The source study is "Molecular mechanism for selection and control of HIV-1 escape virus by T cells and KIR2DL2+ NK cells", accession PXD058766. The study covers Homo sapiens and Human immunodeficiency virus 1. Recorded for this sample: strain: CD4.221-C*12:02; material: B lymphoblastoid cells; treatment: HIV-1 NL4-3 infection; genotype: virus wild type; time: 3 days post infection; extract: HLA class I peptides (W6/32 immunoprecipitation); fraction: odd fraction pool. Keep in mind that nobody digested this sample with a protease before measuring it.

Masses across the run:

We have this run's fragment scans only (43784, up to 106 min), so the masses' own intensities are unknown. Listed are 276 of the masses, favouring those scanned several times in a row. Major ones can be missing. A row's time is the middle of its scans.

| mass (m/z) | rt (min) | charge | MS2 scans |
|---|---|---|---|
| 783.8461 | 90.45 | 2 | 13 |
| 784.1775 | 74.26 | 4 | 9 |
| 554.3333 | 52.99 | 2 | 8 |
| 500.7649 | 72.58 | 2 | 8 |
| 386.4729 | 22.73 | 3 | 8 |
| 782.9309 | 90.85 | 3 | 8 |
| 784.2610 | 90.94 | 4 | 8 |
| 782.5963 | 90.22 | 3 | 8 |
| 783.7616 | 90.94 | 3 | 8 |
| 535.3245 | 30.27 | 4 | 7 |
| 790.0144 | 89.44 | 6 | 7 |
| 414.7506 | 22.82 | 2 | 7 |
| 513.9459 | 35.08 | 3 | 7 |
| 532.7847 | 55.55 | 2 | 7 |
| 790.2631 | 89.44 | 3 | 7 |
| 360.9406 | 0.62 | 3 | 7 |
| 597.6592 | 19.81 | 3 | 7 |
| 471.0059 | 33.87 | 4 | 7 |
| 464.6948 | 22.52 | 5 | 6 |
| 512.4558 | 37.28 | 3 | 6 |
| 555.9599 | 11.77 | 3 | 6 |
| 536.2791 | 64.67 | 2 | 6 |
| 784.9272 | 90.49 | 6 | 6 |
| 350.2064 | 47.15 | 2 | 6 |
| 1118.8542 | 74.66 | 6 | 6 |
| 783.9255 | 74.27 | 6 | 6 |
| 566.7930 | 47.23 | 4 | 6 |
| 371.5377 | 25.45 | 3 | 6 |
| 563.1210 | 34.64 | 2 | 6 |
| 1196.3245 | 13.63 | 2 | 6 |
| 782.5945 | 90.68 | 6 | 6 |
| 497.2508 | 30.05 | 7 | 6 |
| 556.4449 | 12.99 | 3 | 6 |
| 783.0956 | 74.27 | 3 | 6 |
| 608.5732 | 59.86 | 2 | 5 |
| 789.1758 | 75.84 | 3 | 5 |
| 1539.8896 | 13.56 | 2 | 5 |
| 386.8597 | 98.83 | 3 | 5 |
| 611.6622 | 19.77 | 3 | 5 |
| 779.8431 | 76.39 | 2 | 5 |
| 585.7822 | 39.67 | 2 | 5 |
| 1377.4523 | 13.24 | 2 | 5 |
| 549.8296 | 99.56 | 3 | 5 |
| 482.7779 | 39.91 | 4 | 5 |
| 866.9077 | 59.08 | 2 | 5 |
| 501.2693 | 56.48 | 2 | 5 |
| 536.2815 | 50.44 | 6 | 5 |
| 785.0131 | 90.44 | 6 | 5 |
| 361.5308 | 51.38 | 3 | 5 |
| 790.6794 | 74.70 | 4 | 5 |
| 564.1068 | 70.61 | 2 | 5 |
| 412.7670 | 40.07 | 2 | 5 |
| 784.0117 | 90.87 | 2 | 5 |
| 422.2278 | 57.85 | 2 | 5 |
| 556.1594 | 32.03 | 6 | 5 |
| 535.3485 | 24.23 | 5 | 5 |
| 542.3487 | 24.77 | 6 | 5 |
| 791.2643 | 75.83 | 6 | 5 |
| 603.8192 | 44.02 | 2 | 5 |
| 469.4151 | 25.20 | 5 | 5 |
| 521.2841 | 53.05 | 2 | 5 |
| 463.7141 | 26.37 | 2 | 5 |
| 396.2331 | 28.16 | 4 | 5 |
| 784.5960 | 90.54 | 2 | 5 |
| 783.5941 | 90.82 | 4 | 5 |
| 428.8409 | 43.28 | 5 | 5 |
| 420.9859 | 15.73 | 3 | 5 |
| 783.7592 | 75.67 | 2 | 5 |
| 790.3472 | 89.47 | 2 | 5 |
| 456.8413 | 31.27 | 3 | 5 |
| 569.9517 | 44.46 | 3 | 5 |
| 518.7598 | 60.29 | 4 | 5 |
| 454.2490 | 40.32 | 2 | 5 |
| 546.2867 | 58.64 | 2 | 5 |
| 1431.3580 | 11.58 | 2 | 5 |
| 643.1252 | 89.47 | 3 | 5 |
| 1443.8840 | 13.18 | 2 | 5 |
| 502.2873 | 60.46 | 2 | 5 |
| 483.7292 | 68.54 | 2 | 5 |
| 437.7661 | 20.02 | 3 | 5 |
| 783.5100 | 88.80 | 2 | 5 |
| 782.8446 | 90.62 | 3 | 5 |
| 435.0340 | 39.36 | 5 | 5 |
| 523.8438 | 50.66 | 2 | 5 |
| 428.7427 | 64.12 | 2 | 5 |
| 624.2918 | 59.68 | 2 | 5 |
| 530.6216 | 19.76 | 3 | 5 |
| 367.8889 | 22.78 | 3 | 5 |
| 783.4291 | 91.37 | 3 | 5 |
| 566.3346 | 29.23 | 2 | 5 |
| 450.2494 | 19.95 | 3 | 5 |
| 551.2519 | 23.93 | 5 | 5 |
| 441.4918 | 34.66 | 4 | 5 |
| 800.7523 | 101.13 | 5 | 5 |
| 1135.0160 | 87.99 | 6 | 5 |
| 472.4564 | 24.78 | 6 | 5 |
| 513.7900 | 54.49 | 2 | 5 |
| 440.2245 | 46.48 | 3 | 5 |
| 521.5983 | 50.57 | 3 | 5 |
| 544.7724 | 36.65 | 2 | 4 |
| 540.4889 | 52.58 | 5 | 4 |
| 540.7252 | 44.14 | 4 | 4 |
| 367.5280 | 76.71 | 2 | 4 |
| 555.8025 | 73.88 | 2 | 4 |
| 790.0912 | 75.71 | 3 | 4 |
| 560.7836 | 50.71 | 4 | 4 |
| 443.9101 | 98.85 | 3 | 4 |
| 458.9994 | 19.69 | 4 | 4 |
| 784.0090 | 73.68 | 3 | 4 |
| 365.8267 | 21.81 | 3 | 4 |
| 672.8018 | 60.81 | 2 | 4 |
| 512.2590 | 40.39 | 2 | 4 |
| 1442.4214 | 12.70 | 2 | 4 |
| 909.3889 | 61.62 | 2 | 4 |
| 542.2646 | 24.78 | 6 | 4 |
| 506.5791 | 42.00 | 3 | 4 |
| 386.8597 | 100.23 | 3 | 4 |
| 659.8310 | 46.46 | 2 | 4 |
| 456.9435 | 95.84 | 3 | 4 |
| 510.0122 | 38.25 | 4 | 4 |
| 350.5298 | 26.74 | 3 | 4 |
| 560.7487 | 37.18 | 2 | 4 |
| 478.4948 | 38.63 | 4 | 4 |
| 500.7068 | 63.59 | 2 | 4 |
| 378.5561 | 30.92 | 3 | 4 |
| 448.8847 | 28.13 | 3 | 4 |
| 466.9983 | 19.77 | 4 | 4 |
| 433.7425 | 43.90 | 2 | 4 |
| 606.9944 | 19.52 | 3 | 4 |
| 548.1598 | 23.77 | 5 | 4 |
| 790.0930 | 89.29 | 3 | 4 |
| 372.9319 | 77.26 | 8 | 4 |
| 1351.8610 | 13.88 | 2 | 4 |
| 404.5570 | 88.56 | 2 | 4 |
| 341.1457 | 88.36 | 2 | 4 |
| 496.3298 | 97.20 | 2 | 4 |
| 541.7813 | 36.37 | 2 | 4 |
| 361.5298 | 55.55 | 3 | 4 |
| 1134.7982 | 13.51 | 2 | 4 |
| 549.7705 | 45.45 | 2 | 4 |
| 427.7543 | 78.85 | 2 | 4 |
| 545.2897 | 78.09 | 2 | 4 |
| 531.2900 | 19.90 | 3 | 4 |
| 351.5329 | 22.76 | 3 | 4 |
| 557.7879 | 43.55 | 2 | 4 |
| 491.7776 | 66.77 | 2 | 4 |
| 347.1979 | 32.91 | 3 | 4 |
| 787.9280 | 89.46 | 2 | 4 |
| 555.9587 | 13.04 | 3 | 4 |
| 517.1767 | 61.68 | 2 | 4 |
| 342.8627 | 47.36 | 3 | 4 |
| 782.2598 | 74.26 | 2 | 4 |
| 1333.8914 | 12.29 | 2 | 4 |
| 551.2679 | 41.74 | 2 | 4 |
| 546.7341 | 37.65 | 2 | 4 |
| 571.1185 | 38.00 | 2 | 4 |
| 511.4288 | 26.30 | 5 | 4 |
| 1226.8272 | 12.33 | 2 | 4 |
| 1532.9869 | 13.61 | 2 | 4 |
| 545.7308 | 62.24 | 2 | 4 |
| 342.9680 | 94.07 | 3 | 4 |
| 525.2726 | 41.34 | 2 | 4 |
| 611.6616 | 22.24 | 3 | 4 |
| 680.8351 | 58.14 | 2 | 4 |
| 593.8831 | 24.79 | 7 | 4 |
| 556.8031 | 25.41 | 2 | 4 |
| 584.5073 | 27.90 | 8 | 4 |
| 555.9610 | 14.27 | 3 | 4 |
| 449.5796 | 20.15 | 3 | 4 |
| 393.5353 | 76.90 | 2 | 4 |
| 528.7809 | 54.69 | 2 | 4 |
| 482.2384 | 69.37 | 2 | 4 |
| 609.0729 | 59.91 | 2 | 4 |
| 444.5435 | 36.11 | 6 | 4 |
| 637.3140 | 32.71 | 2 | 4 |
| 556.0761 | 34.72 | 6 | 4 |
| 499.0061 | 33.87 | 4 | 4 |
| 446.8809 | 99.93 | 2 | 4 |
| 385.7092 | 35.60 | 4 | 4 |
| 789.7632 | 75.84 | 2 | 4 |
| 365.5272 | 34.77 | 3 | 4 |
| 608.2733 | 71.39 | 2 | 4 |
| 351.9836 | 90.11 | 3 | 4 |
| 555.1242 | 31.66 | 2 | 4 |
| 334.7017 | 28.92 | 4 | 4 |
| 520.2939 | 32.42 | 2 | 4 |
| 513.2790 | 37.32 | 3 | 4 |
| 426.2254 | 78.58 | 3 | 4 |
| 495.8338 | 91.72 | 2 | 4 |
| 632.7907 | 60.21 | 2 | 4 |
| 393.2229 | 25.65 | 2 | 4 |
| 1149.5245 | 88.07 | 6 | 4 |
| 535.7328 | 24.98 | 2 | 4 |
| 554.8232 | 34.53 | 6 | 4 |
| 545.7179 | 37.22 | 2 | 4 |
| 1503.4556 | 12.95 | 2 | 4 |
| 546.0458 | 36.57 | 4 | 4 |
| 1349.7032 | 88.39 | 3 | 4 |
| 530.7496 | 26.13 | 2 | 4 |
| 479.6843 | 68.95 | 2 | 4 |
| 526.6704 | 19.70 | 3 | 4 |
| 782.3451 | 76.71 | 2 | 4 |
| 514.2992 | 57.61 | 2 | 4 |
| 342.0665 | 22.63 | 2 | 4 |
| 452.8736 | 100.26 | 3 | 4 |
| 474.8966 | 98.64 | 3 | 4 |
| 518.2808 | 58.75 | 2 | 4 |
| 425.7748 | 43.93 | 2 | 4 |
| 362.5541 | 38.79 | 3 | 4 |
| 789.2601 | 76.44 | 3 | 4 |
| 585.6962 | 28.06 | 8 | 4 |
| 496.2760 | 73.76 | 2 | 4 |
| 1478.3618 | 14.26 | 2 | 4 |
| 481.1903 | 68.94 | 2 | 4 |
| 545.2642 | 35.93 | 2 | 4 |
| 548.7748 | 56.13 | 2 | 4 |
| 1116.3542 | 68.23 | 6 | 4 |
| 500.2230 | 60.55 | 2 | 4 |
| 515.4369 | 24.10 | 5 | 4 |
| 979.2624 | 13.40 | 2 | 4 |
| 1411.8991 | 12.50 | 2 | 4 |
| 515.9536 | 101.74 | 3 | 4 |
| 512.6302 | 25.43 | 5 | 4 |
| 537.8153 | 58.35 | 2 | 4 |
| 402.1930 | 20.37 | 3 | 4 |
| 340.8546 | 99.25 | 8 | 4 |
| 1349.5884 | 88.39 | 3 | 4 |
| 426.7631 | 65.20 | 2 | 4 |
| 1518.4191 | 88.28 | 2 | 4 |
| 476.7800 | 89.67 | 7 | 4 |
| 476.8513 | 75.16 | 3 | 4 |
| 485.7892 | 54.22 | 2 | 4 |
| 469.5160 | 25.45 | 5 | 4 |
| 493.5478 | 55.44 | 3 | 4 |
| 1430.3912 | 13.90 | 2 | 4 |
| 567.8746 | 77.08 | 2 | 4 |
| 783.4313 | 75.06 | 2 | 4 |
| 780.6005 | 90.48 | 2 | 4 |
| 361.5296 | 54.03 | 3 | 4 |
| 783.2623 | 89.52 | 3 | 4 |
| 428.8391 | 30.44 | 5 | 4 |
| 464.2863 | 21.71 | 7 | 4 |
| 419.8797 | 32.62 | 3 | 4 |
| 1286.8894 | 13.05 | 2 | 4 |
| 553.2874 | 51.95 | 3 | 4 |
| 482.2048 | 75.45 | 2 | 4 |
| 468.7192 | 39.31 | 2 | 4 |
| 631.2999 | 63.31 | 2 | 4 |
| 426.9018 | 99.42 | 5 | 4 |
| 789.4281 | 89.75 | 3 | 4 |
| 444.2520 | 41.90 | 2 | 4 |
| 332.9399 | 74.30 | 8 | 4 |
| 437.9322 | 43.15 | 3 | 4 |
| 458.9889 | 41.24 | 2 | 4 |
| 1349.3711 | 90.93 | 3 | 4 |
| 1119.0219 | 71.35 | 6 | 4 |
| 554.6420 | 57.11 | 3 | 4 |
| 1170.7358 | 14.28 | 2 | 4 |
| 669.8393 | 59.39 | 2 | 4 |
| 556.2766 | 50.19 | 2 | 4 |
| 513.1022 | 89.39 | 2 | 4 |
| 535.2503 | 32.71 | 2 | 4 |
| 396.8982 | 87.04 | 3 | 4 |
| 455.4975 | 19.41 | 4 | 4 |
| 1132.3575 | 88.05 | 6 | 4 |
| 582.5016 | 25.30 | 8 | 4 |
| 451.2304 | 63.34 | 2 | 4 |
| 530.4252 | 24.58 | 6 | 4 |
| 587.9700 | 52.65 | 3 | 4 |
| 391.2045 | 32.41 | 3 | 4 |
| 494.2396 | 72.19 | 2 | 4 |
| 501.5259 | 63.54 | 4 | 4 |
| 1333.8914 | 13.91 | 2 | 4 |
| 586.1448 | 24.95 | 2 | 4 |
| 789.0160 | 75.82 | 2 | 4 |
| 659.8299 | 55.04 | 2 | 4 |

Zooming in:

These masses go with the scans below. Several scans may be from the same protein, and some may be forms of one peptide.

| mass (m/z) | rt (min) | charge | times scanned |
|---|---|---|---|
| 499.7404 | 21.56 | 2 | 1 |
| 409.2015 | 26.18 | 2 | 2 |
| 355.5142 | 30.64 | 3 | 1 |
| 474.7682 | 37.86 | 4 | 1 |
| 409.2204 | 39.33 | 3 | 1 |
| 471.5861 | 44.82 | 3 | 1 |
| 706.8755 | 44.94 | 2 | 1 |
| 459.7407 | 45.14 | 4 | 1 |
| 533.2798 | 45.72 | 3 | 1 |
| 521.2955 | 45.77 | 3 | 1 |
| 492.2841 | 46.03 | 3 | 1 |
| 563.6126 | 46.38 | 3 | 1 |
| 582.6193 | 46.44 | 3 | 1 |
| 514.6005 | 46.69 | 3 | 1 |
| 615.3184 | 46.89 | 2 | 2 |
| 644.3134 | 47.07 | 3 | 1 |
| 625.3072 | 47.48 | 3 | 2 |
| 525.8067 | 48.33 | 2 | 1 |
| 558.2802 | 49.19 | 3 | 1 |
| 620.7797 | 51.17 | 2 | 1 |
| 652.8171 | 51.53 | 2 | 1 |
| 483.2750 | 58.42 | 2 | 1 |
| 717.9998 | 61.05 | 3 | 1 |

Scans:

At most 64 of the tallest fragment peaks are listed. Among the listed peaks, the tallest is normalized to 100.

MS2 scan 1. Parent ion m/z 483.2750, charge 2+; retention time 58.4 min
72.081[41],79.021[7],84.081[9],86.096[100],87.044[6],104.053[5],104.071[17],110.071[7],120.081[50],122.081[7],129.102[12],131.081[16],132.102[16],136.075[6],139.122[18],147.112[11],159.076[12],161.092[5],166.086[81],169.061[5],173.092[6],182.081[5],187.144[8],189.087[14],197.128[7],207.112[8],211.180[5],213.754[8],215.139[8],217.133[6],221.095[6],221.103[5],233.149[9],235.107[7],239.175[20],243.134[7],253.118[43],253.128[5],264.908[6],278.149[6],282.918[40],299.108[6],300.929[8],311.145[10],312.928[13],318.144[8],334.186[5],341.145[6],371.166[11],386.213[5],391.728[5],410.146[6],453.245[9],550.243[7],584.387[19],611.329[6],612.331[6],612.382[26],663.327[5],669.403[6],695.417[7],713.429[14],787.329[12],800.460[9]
Candidate: SAARLLTSF
Assignment confidence: 99%
Other candidates: none in contention
Matched peaks:
* 166.086 = y1+
* 253.118 = y2+
* 159.076 = b2+
* 386.213 = b4+
* 612.382 = b6+
* 713.429 = b7+
* 800.460 = b8+
* 235.107 = y2-H2O+
* 695.417 = b7-H2O+
* 391.728 = b8-H2O++
* 131.081 = a2+
* 584.387 = a6+
* 161.092 = TS-CO internal
* 187.144 = LT-CO internal
* 189.087 = TS internal
* 197.128 = LT-H2O internal
* 215.139 = LT internal
* 86.096 = Imm-L/I
* 120.081 = Imm-F

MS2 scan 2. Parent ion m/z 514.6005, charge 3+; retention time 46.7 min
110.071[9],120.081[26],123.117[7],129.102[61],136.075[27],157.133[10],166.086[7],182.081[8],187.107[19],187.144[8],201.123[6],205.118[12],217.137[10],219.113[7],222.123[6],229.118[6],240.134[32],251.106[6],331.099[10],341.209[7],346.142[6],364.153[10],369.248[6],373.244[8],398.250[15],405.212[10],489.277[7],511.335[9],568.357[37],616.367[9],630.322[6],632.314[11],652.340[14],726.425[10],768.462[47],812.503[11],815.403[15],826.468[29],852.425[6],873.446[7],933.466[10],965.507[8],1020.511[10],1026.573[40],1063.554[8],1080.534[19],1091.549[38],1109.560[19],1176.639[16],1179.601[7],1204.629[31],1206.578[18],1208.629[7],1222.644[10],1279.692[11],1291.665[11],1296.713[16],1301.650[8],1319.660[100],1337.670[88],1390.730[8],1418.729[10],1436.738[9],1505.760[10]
Candidate: EKFKDKDFALDVS
Assignment confidence: 90%
Other candidates: none in contention
Matched peaks:
* 205.118 = y2+
* 405.212 = b3+
* 1109.560 = b9+
* 1222.644 = b10+
* 1337.670 = b11+
* 1436.738 = b12+
* 187.107 = y2-H2O+
* 240.134 = b2-H2O+
* 630.322 = b5-H2O+
* 873.446 = b7-H2O+
* 1020.511 = b8-H2O+
* 1091.549 = b9-H2O+
* 1204.629 = b10-H2O+
* 1319.660 = b11-H2O+
* 1418.729 = b12-H2O+
* 120.081 = Imm-F

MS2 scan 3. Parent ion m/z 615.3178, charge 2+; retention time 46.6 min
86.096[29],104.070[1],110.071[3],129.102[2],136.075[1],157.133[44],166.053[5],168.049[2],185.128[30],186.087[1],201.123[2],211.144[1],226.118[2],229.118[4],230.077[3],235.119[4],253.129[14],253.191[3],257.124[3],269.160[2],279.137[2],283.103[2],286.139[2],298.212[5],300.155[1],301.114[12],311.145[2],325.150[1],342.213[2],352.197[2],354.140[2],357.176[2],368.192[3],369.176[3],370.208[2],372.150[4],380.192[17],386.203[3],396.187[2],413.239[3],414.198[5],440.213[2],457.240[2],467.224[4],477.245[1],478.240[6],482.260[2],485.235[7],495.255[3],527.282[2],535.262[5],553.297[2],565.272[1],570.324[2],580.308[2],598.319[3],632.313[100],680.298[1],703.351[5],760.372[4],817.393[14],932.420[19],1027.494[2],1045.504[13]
Candidate: AILDGGAPGPQPH
Assignment confidence: 99%
Other candidates: none in contention
Matched peaks:
* 253.129 = y2+
* 478.240 = y4+
* 535.262 = y5+
* 632.313 = y6+
* 703.351 = y7+
* 760.372 = y8+
* 817.393 = y9+
* 932.420 = y10+
* 1045.504 = y11+
* 185.128 = b2+
* 298.212 = b3+
* 413.239 = b4+
* 527.282 = b6+
* 598.319 = b7+
* 235.119 = y2-H2O+
* 1027.494 = y11-H2O+
* 580.308 = b7-H2O+
* 157.133 = a2+
* 570.324 = a7+
* 186.087 = GGA internal
* 201.123 = LD-CO internal
* 226.118 = PQ internal
* 229.118 = LD internal
* 230.077 = DGG internal
* 286.139 = LDG internal
* 301.114 = DGGA internal
* 380.192 = PGPQ internal
* 477.245 = PGPQP internal
* 86.096 = Imm-L/I
* 110.071 = Imm-H

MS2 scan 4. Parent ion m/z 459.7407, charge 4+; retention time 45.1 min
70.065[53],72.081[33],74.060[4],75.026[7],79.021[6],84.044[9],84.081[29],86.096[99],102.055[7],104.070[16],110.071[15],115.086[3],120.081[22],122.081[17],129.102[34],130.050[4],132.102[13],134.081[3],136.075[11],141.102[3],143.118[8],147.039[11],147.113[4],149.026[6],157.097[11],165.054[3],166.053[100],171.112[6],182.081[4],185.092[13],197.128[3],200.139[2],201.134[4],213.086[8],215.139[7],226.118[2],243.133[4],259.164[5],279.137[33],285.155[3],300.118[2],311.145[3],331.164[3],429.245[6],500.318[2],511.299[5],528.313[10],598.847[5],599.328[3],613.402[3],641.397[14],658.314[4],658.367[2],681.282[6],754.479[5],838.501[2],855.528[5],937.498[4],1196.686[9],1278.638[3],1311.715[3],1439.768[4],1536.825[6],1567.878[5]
Candidate: SPDPQDVRPSVFHNIK
Assignment confidence: 99%
Other candidates: none in contention
Matched peaks:
* 147.113 = y1+
* 74.060 = y1++
* 511.299 = y4+
* 658.367 = y5+
* 1196.686 = y10+
* 598.847 = y10++
* 1311.715 = y11+
* 1439.768 = y12+
* 1536.825 = y13+
* 185.092 = b2+
* 300.118 = b3+
* 129.102 = y1-H2O+
* 157.097 = a2+
* 70.065 = Imm-P
* 72.081 = Imm-V
* 84.044 = Imm-Q-NH3
* 84.081 = Imm-K-NH3
* 86.096 = Imm-L/I
* 110.071 = Imm-H
* 120.081 = Imm-F

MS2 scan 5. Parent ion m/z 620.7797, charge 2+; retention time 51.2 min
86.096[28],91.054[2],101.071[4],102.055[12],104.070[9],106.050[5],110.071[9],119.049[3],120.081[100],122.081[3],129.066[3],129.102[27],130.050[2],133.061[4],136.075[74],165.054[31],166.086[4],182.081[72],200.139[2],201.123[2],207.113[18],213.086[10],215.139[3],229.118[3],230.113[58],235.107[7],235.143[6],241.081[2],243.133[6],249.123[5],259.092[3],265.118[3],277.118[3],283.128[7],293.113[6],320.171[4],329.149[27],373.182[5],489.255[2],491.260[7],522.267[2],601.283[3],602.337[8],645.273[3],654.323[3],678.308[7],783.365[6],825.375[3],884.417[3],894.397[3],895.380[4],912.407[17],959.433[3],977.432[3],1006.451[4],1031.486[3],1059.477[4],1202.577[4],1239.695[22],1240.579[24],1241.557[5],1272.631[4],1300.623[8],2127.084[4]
Candidate: YAKQYEEFY
Assignment confidence: 99%
Other candidates: none in contention
Matched peaks:
* 182.081 = y1+
* 329.149 = y2+
* 1006.451 = y7+
* 235.107 = b2+
* 491.260 = b4+
* 654.323 = b5+
* 783.365 = b6+
* 912.407 = b7+
* 1059.477 = b8+
* 894.397 = b7-H2O+
* 895.380 = b7-NH3+
* 207.113 = a2+
* 884.417 = a7+
* 1031.486 = a8+
* 200.139 = AK internal
* 241.081 = EE-H2O internal
* 249.123 = EF-CO internal
* 259.092 = EE internal
* 265.118 = YE-CO internal
* 277.118 = EF internal
* 293.113 = YE internal
* 101.071 = Imm-Q
* 102.055 = Imm-E
* 120.081 = Imm-F
* 136.075 = Imm-Y

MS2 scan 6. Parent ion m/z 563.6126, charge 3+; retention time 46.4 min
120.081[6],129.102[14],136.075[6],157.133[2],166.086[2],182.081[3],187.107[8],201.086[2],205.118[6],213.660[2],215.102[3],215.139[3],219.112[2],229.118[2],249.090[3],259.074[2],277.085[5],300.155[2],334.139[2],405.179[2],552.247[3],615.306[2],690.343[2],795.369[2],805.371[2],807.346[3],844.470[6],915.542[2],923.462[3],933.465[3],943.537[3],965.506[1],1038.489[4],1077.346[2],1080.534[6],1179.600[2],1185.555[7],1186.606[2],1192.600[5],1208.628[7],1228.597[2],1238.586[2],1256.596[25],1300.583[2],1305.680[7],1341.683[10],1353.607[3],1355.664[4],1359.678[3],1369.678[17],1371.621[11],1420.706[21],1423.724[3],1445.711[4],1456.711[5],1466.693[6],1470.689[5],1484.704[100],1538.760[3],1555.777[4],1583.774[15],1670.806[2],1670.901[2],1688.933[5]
Compared with scan 2, this peptide measures about 147.04 Da heavier. Recurring here: scan 2's y2+. Moved by the same mass: that scan's b3+ to 552.247 (b4+ here), b9+ to 1256.596 (b10+ here), b10+ to 1369.678 (b11+ here), b11+ to 1484.704 (b12+ here), b12+ to 1583.774 (b13+ here).
Candidate: M(+15.99)EKFKDKDFALDVS
Assignment confidence: 99%
Other candidates: none in contention
Matched peaks:
* 205.118 = y2+
* 277.085 = b2+
* 405.179 = b3+
* 552.247 = b4+
* 795.369 = b6+
* 923.462 = b7+
* 1038.489 = b8+
* 1185.555 = b9+
* 1256.596 = b10+
* 1369.678 = b11+
* 1484.704 = b12+
* 1583.774 = b13+
* 187.107 = y2-H2O+
* 259.074 = b2-H2O+
* 1192.600 = b10-CH4SO+
* 1238.586 = b10-H2O+
* 1305.680 = b11-CH4SO+
* 1420.706 = b12-CH4SO+
* 1466.693 = b12-H2O+
* 249.090 = a2+
* 1228.597 = a10+
* 1341.683 = a11+
* 1456.711 = a12+
* 1555.777 = a13+
* 215.102 = DV internal
* 219.112 = FA internal
* 229.118 = LD internal
* 300.155 = ALD internal
* 334.139 = DFA internal
* 120.081 = Imm-F

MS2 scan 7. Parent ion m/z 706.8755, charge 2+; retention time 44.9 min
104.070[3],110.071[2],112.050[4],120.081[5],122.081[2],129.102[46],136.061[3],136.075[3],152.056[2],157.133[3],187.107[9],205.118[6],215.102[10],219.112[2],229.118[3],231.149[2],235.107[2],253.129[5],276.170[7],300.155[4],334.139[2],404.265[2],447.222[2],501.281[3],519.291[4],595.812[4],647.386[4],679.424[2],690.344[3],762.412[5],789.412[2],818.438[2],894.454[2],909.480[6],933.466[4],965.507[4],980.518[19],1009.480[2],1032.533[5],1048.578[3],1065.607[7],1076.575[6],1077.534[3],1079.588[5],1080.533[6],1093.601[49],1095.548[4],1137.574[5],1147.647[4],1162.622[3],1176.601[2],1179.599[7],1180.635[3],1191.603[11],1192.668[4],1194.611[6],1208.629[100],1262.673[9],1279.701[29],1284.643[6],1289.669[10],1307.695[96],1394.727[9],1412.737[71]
Relative to scan 2, the neutral mass is about 129.04 Da lighter. Recurring here: that scan's y2+. Moved by the same mass: that scan's b3+ to 276.170 (b2+ here), b9+ to 980.518 (b8+ here), b10+ to 1093.601 (b9+ here), b11+ to 1208.629 (b10+ here), b12+ to 1307.695 (b11+ here).
Candidate: KFKDKDFALDVS
Assignment confidence: 99%
Other candidates: none in contention
Matched peaks:
* 205.118 = y2+
* 894.454 = y8+
* 1009.480 = y9+
* 1137.574 = y10+
* 1284.643 = y11+
* 276.170 = b2+
* 404.265 = b3+
* 519.291 = b4+
* 647.386 = b5+
* 762.412 = b6+
* 909.480 = b7+
* 980.518 = b8+
* 1093.601 = b9+
* 1208.629 = b10+
* 1307.695 = b11+
* 187.107 = y2-H2O+
* 501.281 = b4-H2O+
* 1076.575 = b9-NH3+
* 1191.603 = b10-NH3+
* 595.812 = b10-H2O++
* 1065.607 = a9+
* 1180.635 = a10+
* 1279.701 = a11+
* 1412.737 = precursor+
* 215.102 = DV internal
* 219.112 = FA internal
* 229.118 = LD internal
* 300.155 = ALD internal
* 334.139 = DFA internal
* 447.222 = DFAL internal
* 120.081 = Imm-F

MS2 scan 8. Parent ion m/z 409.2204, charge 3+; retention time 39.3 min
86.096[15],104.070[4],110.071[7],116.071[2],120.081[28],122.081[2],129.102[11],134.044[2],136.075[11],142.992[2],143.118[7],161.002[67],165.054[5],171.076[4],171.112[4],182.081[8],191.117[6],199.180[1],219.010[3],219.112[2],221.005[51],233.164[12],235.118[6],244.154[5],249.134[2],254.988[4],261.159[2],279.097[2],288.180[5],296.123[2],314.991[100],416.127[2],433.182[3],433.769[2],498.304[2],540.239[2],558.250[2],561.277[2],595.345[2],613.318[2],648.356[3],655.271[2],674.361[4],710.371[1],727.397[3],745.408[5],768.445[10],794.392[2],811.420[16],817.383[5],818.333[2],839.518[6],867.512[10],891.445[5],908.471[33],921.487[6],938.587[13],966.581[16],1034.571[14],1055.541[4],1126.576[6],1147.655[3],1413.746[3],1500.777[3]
Candidate: VAFPHIKHNY
Assignment confidence: 99%
Other candidates: none in contention
Matched peaks:
* 182.081 = y1+
* 296.123 = y2+
* 433.182 = y3+
* 561.277 = y4+
* 674.361 = y5+
* 811.420 = y6+
* 908.471 = y7+
* 1055.541 = y8+
* 1126.576 = y9+
* 171.112 = b2+
* 279.097 = y2-NH3+
* 794.392 = y6-NH3+
* 891.445 = y7-NH3+
* 143.118 = a2+
* 727.397 = PHIKHN internal
* 86.096 = Imm-L/I
* 110.071 = Imm-H
* 120.081 = Imm-F
* 136.075 = Imm-Y

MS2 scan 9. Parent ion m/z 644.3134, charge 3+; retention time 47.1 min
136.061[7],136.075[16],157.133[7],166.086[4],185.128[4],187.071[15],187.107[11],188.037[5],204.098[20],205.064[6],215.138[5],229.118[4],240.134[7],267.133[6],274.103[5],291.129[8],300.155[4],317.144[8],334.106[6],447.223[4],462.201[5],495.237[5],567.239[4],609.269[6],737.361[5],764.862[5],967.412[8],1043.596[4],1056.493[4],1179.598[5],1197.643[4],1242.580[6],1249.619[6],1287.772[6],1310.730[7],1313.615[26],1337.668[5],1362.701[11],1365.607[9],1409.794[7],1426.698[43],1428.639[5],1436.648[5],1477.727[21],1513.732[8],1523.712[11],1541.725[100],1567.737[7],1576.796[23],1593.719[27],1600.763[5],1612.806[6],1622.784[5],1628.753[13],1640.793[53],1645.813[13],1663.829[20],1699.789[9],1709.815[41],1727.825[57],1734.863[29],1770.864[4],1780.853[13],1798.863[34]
Candidate: GM(+15.99)EKFKDKDFALDVSAN
Assignment confidence: 99%
Other candidates: none in contention
Matched peaks:
* 204.098 = y2+
* 291.129 = y3+
* 205.064 = b2+
* 334.106 = b3+
* 462.201 = b4+
* 609.269 = b5+
* 737.361 = b6+
* 1242.580 = b10+
* 1313.615 = b11+
* 1426.698 = b12+
* 1541.725 = b13+
* 1640.793 = b14+
* 1727.825 = b15+
* 1798.863 = b16+
* 187.071 = y2-NH3+
* 274.103 = y3-NH3+
* 1249.619 = b11-CH4SO+
* 1362.701 = b12-CH4SO+
* 1477.727 = b13-CH4SO+
* 1523.712 = b13-H2O+
* 1576.796 = b14-CH4SO+
* 1622.784 = b14-H2O+
* 1663.829 = b15-CH4SO+
* 1709.815 = b15-H2O+
* 1734.863 = b16-CH4SO+
* 1780.853 = b16-H2O+
* 1513.732 = a13+
* 1612.806 = a14+
* 1770.864 = a16+
* 157.133 = AL-CO internal
* 185.128 = AL internal
* 187.107 = VS internal
* 229.118 = LD internal
* 300.155 = ALD internal
* 447.223 = DFAL internal

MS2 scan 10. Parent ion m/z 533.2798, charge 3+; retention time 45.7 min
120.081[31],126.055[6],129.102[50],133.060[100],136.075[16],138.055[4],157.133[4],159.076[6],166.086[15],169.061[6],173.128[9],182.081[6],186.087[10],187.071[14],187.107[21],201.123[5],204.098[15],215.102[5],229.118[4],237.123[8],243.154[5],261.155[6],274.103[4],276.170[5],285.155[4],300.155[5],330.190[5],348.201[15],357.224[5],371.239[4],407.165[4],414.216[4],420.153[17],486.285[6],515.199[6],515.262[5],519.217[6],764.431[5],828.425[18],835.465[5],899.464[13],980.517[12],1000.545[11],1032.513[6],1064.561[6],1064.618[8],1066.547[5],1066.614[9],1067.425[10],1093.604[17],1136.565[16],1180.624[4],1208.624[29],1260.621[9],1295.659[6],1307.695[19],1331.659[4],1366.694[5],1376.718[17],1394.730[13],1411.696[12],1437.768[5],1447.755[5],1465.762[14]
Relative to scan 7, the neutral mass is about 185.08 Da heavier. The peaks in common include scan 7's b2+, b8+, b9+, b10+ and b11+.
Candidate: KFKDKDFALDVSAN
Assignment confidence: 99%
Other candidates: none in contention
Matched peaks:
* 133.060 = y1+
* 204.098 = y2+
* 276.170 = b2+
* 980.517 = b8+
* 1093.604 = b9+
* 1208.624 = b10+
* 1307.695 = b11+
* 1394.730 = b12+
* 1465.762 = b13+
* 186.087 = y2-H2O+
* 187.071 = y2-NH3+
* 274.103 = y3-NH3+
* 1376.718 = b12-H2O+
* 1447.755 = b13-H2O+
* 1437.768 = a13+
* 159.076 = SA internal
* 187.107 = VS internal
* 201.123 = LD-CO internal
* 215.102 = DV internal
* 229.118 = LD internal
* 300.155 = ALD internal
* 120.081 = Imm-F

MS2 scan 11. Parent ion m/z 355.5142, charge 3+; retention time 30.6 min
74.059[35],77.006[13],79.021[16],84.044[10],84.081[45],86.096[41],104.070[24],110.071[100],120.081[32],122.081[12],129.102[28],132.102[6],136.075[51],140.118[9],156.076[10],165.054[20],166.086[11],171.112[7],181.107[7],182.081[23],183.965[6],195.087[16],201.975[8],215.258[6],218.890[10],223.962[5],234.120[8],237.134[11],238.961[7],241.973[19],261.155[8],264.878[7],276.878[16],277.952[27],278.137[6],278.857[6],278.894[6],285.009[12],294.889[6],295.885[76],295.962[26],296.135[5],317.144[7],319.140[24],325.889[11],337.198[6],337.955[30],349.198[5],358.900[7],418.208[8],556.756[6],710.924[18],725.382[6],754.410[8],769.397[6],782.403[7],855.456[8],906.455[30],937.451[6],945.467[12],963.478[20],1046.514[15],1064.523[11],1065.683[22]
Candidate: TGHTIHVHY
Assignment confidence: 99%
Other candidates: none in contention
Matched peaks:
* 182.081 = y1+
* 319.140 = y2+
* 418.208 = y3+
* 278.137 = y4++
* 769.397 = y6+
* 906.455 = y7+
* 963.478 = y8+
* 296.135 = b3+
* 945.467 = y8-H2O+
* 74.059 = a1+
* 1064.523 = precursor+
* 86.096 = Imm-L/I
* 110.071 = Imm-H
* 136.075 = Imm-Y

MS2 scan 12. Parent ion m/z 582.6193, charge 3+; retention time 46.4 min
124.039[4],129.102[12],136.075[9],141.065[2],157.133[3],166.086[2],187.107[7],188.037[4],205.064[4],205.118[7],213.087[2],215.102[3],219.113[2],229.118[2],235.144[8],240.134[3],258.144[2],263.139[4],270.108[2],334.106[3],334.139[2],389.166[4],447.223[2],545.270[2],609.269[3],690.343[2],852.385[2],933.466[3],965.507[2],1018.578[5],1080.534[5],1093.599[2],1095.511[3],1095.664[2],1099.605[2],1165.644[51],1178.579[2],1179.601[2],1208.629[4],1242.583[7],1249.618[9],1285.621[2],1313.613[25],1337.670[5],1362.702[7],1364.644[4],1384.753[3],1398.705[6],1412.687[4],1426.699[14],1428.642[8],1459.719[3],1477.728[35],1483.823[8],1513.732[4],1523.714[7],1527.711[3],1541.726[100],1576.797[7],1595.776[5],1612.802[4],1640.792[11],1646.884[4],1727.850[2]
Compared with scan 6, this peptide measures about 57.02 Da heavier. Recurring here: that scan's y2+. Shifted by that mass: that scan's b2+ to 334.106 (b3+ here), b4+ to 609.269 (b5+ here), b6+ to 852.385 (b7+ here), b8+ to 1095.511 (b9+ here), b9+ to 1242.583 (b10+ here).
Candidate: GM(+15.99)EKFKDKDFALDVS
Assignment confidence: 99%
Other candidates: none in contention
Matched peaks:
* 205.118 = y2+
* 205.064 = b2+
* 334.106 = b3+
* 609.269 = b5+
* 852.385 = b7+
* 1095.511 = b9+
* 1242.583 = b10+
* 1313.613 = b11+
* 1426.699 = b12+
* 1541.726 = b13+
* 1640.792 = b14+
* 187.107 = y2-H2O+
* 141.065 = b2-CH4SO+
* 270.108 = b3-CH4SO+
* 545.270 = b5-CH4SO+
* 1178.579 = b10-CH4SO+
* 1249.618 = b11-CH4SO+
* 1362.702 = b12-CH4SO+
* 1477.728 = b13-CH4SO+
* 1523.714 = b13-H2O+
* 1576.797 = b14-CH4SO+
* 1285.621 = a11+
* 1398.705 = a12+
* 1513.732 = a13+
* 1612.802 = a14+
* 215.102 = DV internal
* 219.113 = FA internal
* 229.118 = LD internal
* 240.134 = EK-H2O internal
* 258.144 = EK internal
* 334.139 = DFA internal
* 447.223 = DFAL internal

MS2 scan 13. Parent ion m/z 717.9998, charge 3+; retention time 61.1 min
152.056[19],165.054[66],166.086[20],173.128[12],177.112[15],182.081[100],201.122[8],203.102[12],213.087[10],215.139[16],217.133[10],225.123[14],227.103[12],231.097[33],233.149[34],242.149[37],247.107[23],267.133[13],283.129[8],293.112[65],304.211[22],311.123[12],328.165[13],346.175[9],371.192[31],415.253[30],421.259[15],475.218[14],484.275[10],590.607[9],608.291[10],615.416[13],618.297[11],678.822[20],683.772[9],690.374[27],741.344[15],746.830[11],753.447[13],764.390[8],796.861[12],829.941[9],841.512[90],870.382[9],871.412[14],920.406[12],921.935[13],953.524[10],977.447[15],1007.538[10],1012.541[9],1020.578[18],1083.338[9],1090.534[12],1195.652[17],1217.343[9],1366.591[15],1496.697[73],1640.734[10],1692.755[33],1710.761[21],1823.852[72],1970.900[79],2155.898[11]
Candidate: not identified

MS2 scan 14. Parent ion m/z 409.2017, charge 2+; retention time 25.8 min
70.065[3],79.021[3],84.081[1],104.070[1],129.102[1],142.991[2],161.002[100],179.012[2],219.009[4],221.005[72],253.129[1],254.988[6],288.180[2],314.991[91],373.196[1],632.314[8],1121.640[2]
Candidate: GGAPGPQPH
Assignment confidence: 30%
Other candidates: none in contention
Matched peaks:
* 253.129 = y2+
* 632.314 = y6+
* 70.065 = Imm-P

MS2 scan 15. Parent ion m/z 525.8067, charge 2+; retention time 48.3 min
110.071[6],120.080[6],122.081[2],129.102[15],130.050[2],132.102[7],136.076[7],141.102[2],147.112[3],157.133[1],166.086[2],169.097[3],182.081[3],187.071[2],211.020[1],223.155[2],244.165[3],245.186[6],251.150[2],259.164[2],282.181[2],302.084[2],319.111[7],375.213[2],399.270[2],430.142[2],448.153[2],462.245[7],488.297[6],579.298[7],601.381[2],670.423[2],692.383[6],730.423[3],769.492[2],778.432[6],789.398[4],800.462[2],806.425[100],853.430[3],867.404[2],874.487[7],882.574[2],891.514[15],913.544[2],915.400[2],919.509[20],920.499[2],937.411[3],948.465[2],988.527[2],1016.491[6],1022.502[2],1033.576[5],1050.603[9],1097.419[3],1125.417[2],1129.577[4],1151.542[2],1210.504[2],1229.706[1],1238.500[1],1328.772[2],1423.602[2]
Candidate: HIRGDINIL
Assignment confidence: 99%
Other candidates: none in contention
Matched peaks:
* 132.102 = y1+
* 245.186 = y2+
* 800.462 = y7+
* 913.544 = y8+
* 251.150 = b2+
* 579.298 = b5+
* 692.383 = b6+
* 806.425 = b7+
* 919.509 = b8+
* 789.398 = b7-NH3+
* 223.155 = a2+
* 778.432 = a7+
* 891.514 = a8+
* 1050.603 = precursor+
* 110.071 = Imm-H

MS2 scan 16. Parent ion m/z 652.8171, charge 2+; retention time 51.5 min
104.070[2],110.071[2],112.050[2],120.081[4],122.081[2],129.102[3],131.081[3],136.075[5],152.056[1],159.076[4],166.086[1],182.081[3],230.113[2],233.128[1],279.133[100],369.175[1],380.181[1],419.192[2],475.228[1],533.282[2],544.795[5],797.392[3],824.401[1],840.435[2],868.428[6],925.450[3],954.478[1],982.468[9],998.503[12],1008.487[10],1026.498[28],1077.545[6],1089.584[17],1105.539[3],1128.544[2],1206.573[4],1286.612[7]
Candidate: SAAFRYTAGTPY
Assignment confidence: 99%
Other candidates: none in contention
Matched peaks:
* 182.081 = y1+
* 279.133 = y2+
* 380.181 = y3+
* 159.076 = b2+
* 230.113 = b3+
* 533.282 = b5+
* 797.392 = b7+
* 868.428 = b8+
* 925.450 = b9+
* 1026.498 = b10+
* 419.192 = y4-H2O+
* 1128.544 = y10-H2O+
* 1008.487 = b10-H2O+
* 1105.539 = b11-H2O+
* 131.081 = a2+
* 840.435 = a8+
* 998.503 = a10+
* 120.081 = Imm-F
* 136.075 = Imm-Y

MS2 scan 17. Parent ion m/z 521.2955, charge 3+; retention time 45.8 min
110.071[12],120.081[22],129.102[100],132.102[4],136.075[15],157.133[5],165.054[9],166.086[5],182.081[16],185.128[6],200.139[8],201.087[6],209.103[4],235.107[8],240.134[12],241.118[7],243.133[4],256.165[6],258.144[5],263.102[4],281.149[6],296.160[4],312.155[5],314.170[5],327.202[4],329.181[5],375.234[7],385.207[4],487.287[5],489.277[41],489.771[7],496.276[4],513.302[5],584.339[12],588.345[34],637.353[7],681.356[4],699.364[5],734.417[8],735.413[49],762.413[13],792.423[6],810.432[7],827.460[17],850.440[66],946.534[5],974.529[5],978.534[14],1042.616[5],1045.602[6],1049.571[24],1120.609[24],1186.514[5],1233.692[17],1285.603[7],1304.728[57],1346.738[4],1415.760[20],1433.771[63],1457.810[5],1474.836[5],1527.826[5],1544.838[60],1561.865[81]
Candidate: KEALAAKDFVNLRS
Assignment confidence: 99%
Other candidates: none in contention
Matched peaks:
* 375.234 = y3+
* 489.277 = y4+
* 588.345 = y5+
* 735.413 = y6+
* 850.440 = y7+
* 978.534 = y8+
* 489.771 = y8++
* 1049.571 = y9+
* 1120.609 = y10+
* 1233.692 = y11+
* 1304.728 = y12+
* 1433.771 = y13+
* 258.144 = b2+
* 329.181 = b3+
* 513.302 = b5+
* 584.339 = b6+
* 827.460 = b8+
* 974.529 = b9+
* 1415.760 = y13-H2O+
* 240.134 = b2-H2O+
* 241.118 = b2-NH3+
* 312.155 = b3-NH3+
* 496.276 = b5-NH3+
* 810.432 = b8-NH3+
* 946.534 = a9+
* 1561.865 = precursor+
* 157.133 = AL-CO internal
* 185.128 = AL internal
* 200.139 = AK internal
* 201.087 = EA internal
* 235.107 = DF-CO internal
* 256.165 = ALA internal
* 263.102 = DF internal
* 296.160 = EAL-H2O internal
* 314.170 = EAL internal
* 327.202 = VNL internal
* 385.207 = EALA internal
* 120.081 = Imm-F

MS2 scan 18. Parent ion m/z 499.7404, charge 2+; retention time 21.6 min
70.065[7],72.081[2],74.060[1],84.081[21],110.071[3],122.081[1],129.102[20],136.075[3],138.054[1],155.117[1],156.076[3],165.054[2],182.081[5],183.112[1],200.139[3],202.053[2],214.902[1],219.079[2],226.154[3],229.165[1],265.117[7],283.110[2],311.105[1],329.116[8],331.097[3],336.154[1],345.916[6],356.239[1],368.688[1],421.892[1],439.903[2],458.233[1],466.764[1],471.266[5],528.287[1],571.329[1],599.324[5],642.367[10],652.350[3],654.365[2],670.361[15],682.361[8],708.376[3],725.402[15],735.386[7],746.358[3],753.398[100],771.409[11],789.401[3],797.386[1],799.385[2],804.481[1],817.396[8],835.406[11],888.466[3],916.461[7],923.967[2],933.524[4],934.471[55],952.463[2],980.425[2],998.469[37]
Candidate: RAKDGAAM(+15.99)Y
Assignment confidence: 90%
Other candidates: none in contention
Matched peaks:
* 182.081 = y1+
* 329.116 = y2+
* 356.239 = b3+
* 471.266 = b4+
* 528.287 = b5+
* 599.324 = b6+
* 670.361 = b7+
* 817.396 = b8+
* 265.117 = y2-CH4SO+
* 311.105 = y2-H2O+
* 336.154 = y3-CH4SO+
* 652.350 = b7-H2O+
* 753.398 = b8-CH4SO+
* 799.385 = b8-H2O+
* 571.329 = a6+
* 642.367 = a7+
* 789.401 = a8+
* 998.469 = precursor+
* 84.081 = Imm-K-NH3
* 136.075 = Imm-Y

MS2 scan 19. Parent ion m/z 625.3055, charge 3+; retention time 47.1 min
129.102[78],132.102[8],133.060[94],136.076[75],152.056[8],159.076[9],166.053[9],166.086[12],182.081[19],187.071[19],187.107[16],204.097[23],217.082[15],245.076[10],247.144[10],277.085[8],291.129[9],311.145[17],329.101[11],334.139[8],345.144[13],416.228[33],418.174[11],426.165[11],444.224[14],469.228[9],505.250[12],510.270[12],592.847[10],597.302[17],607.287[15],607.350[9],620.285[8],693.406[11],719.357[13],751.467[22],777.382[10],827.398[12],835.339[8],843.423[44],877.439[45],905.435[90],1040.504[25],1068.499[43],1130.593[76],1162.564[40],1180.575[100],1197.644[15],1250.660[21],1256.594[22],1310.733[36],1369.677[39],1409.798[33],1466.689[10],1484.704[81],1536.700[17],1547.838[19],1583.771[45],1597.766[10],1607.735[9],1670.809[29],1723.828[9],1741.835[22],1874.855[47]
Against scan 9, this peptide measures about 57.02 Da lighter. The peaks in common include that scan's y2+ and y3+. Shifted by that mass: that scan's b3+ to 277.085 (b2+ here), b11+ to 1256.594 (b10+ here), b12+ to 1369.677 (b11+ here), b13+ to 1484.704 (b12+ here), b14+ to 1583.771 (b13+ here).
Candidate: M(+15.99)EKFKDKDFALDVSAN
Assignment confidence: 90%
Other candidates: none in contention
Matched peaks:
* 133.060 = y1+
* 204.097 = y2+
* 291.129 = y3+
* 277.085 = b2+
* 1256.594 = b10+
* 1369.677 = b11+
* 1484.704 = b12+
* 1583.771 = b13+
* 1670.809 = b14+
* 1741.835 = b15+
* 187.071 = y2-NH3+
* 620.285 = b10-NH3++
* 1466.689 = b12-H2O+
* 827.398 = b14-NH3++
* 1723.828 = b15-H2O+
* 334.139 = DFA internal

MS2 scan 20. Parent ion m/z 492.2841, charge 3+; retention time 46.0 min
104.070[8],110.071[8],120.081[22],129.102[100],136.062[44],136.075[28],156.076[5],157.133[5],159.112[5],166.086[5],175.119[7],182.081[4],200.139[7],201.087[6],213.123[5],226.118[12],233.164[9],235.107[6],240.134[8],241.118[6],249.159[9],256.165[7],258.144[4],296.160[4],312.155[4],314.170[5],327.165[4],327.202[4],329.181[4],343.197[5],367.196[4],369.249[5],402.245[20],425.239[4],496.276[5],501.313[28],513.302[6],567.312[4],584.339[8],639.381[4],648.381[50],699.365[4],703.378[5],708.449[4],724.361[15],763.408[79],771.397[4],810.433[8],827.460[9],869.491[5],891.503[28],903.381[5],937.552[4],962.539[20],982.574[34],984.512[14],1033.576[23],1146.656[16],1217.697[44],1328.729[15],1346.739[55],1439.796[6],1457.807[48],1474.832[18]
Relative to scan 17, the neutral mass is about 87.03 Da lighter. Shared peaks include that scan's b2+, b3+, b5+, b6+ and b8+. Moved by the same mass: that scan's y4+ to 402.245 (y3+ here), y5+ to 501.313 (y4+ here), y6+ to 648.381 (y5+ here), y7+ to 763.408 (y6+ here), y8+ to 891.503 (y7+ here).
Candidate: KEALAAKDFVNLR
Assignment confidence: 99%
Other candidates: none in contention
Matched peaks:
* 175.119 = y1+
* 402.245 = y3+
* 501.313 = y4+
* 648.381 = y5+
* 763.408 = y6+
* 891.503 = y7+
* 962.539 = y8+
* 1033.576 = y9+
* 1146.656 = y10+
* 1217.697 = y11+
* 1346.739 = y12+
* 258.144 = b2+
* 329.181 = b3+
* 513.302 = b5+
* 584.339 = b6+
* 827.460 = b8+
* 1328.729 = y12-H2O+
* 240.134 = b2-H2O+
* 241.118 = b2-NH3+
* 312.155 = b3-NH3+
* 425.239 = b4-NH3+
* 213.123 = b4-NH3++
* 496.276 = b5-NH3+
* 567.312 = b6-NH3+
* 810.433 = b8-NH3+
* 1474.832 = precursor+
* 200.139 = AK internal
* 201.087 = EA internal
* 256.165 = ALA internal
* 296.160 = EAL-H2O internal
* 314.170 = EAL internal
* 327.202 = VNL internal
* 120.081 = Imm-F

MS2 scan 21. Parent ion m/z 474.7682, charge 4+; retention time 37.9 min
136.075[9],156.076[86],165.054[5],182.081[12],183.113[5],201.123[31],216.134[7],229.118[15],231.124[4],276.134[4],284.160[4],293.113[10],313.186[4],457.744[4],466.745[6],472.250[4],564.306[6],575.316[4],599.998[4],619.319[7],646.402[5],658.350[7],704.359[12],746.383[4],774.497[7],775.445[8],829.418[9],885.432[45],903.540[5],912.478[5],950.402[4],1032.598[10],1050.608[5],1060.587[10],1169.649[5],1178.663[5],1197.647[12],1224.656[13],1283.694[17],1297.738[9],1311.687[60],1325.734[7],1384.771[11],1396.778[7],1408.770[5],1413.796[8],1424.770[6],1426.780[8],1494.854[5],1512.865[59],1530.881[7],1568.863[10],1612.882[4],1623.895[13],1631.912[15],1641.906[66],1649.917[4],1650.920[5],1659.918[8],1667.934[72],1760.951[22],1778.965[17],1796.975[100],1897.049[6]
Candidate: VEVYRVKKFQFTSKH
Assignment confidence: 95%
Other candidates: none in contention
Matched peaks:
* 156.076 = y1+
* 472.250 = y4+
* 619.319 = y5+
* 1568.863 = y12+
* 1667.934 = y13+
* 1796.975 = y14+
* 229.118 = b2+
* 1612.882 = b13+
* 1649.917 = y13-H2O+
* 1650.920 = y13-NH3+
* 1778.965 = y14-H2O+
* 201.123 = a2+
* 136.075 = Imm-Y

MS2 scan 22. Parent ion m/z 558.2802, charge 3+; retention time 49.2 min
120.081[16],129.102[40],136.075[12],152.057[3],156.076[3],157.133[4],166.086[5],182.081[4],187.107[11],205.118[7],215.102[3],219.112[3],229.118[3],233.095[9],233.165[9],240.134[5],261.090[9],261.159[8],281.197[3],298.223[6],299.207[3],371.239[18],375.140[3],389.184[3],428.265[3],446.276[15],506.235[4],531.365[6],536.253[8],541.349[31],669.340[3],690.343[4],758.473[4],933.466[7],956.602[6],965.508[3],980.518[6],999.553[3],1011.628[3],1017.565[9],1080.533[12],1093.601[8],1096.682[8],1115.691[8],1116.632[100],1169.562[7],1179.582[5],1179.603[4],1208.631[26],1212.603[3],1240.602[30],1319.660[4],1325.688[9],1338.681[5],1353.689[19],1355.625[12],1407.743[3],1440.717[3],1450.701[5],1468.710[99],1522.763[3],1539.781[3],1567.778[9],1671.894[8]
Compared with scan 6, the neutral mass is about 16.00 Da lighter. Shared peaks include that scan's y2+. Shifted by that mass: scan 6's b2+ to 261.090, b3+ to 389.184, b4+ to 536.253, b9+ to 1169.562, b10+ to 1240.602.
Candidate: MEKFKDKDFALDVS
Assignment confidence: 99%
Other candidates: none in contention
Matched peaks:
* 205.118 = y2+
* 261.090 = b2+
* 389.184 = b3+
* 536.253 = b4+
* 1169.562 = b9+
* 1240.602 = b10+
* 1353.689 = b11+
* 1468.710 = b12+
* 1567.778 = b13+
* 187.107 = y2-H2O+
* 1450.701 = b12-H2O+
* 233.095 = a2+
* 1212.603 = a10+
* 1325.688 = a11+
* 1440.717 = a12+
* 1539.781 = a13+
* 120.081 = Imm-F

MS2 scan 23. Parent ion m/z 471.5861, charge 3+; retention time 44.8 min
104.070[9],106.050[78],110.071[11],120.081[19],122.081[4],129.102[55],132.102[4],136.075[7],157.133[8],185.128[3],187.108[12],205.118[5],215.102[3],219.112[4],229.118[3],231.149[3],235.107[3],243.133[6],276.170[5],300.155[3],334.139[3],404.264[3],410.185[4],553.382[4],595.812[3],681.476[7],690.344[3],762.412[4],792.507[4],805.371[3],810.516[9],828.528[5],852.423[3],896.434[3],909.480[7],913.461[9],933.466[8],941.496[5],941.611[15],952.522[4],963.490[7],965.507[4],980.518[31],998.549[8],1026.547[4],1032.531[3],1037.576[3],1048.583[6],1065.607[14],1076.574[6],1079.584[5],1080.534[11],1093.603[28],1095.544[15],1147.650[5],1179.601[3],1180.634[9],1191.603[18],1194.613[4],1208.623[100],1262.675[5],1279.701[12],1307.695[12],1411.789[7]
Same neutral mass as scan 7, at another charge and at about the same time. Recurring here: that scan's b3+, b6+, b7+, b8+, b9+, b10+, b11+ and y2+.
Candidate: KFKDKDFALDVS
Assignment confidence: 99%
Other candidates: none in contention
Matched peaks:
* 106.050 = y1+
* 205.118 = y2+
* 276.170 = b2+
* 404.264 = b3+
* 762.412 = b6+
* 909.480 = b7+
* 980.518 = b8+
* 1093.603 = b9+
* 1208.623 = b10+
* 1307.695 = b11+
* 187.108 = y2-H2O+
* 963.490 = b8-NH3+
* 1076.574 = b9-NH3+
* 1191.603 = b10-NH3+
* 595.812 = b10-H2O++
* 952.522 = a8+
* 1065.607 = a9+
* 1180.634 = a10+
* 1279.701 = a11+
* 157.133 = AL-CO internal
* 185.128 = AL internal
* 215.102 = DV internal
* 219.112 = FA internal
* 229.118 = LD internal
* 300.155 = ALD internal
* 334.139 = DFA internal
* 120.081 = Imm-F

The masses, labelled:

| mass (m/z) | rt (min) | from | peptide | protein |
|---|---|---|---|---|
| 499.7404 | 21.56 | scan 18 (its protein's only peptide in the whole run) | RAKDGAAM(+15.99)Y | KIAA0586 (rests on one peptide) |
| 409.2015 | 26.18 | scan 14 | GGAPGPQPH (only a guess) | CLTA, if the peptide is right |
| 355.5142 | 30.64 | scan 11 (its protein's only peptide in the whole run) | TGHTIHVHY | HUWE1 (rests on one peptide) |
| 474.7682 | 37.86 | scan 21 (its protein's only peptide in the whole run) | VEVYRVKKFQFTSKH | CERK (rests on one peptide) |
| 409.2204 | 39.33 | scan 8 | VAFPHIKHNY | XRCC5 |
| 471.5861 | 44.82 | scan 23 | KFKDKDFALDVS | DDR2 |
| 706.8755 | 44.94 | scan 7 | KFKDKDFALDVS | DDR2 |
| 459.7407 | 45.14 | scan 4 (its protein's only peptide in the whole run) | SPDPQDVRPSVFHNIK | SLCO2B1 (rests on one peptide) |
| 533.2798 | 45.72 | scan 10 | KFKDKDFALDVSAN | DDR2 |
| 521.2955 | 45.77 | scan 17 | KEALAAKDFVNLRS | LGR4 |
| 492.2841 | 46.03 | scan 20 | KEALAAKDFVNLR | LGR4 |
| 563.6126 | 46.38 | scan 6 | M(+15.99)EKFKDKDFALDVS | DDR2 |
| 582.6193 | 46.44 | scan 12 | GM(+15.99)EKFKDKDFALDVS | DDR2 |
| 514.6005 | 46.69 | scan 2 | EKFKDKDFALDVS | DDR2 |
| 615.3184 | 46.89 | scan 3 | AILDGGAPGPQPH | CLTA |
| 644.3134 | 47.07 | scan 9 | GM(+15.99)EKFKDKDFALDVSAN | DDR2 |
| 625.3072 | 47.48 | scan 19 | M(+15.99)EKFKDKDFALDVSAN | DDR2 |
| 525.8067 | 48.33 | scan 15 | HIRGDINIL | MCM3 |
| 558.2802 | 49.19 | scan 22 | MEKFKDKDFALDVS | DDR2 |
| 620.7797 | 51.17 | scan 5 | YAKQYEEFY | MCM3 |
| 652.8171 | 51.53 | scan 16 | SAAFRYTAGTPY | FAM168A |
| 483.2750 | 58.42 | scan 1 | SAARLLTSF | PCNT |
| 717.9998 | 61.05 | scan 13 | unlabelled | - |

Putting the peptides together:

- Scans 2, 6, 7, 9, 10, 12, 19, 22 and 23: 7 peptides of Discoidin domain-containing receptor 2 (DDR2, Q16832). These scans cover residues 584-600 of its 855 residues.
- Scans 5 and 15: 2 peptides of DNA replication licensing factor MCM3 (MCM3, P25205). These scans cover residues 91-99 and 334-342 of its 808 residues.
- Scans 17 and 20: 2 peptides of Leucine-rich repeat-containing G-protein coupled receptor 4 (LGR4, Q9BXB1). These scans cover residues 448-461 of its 951 residues.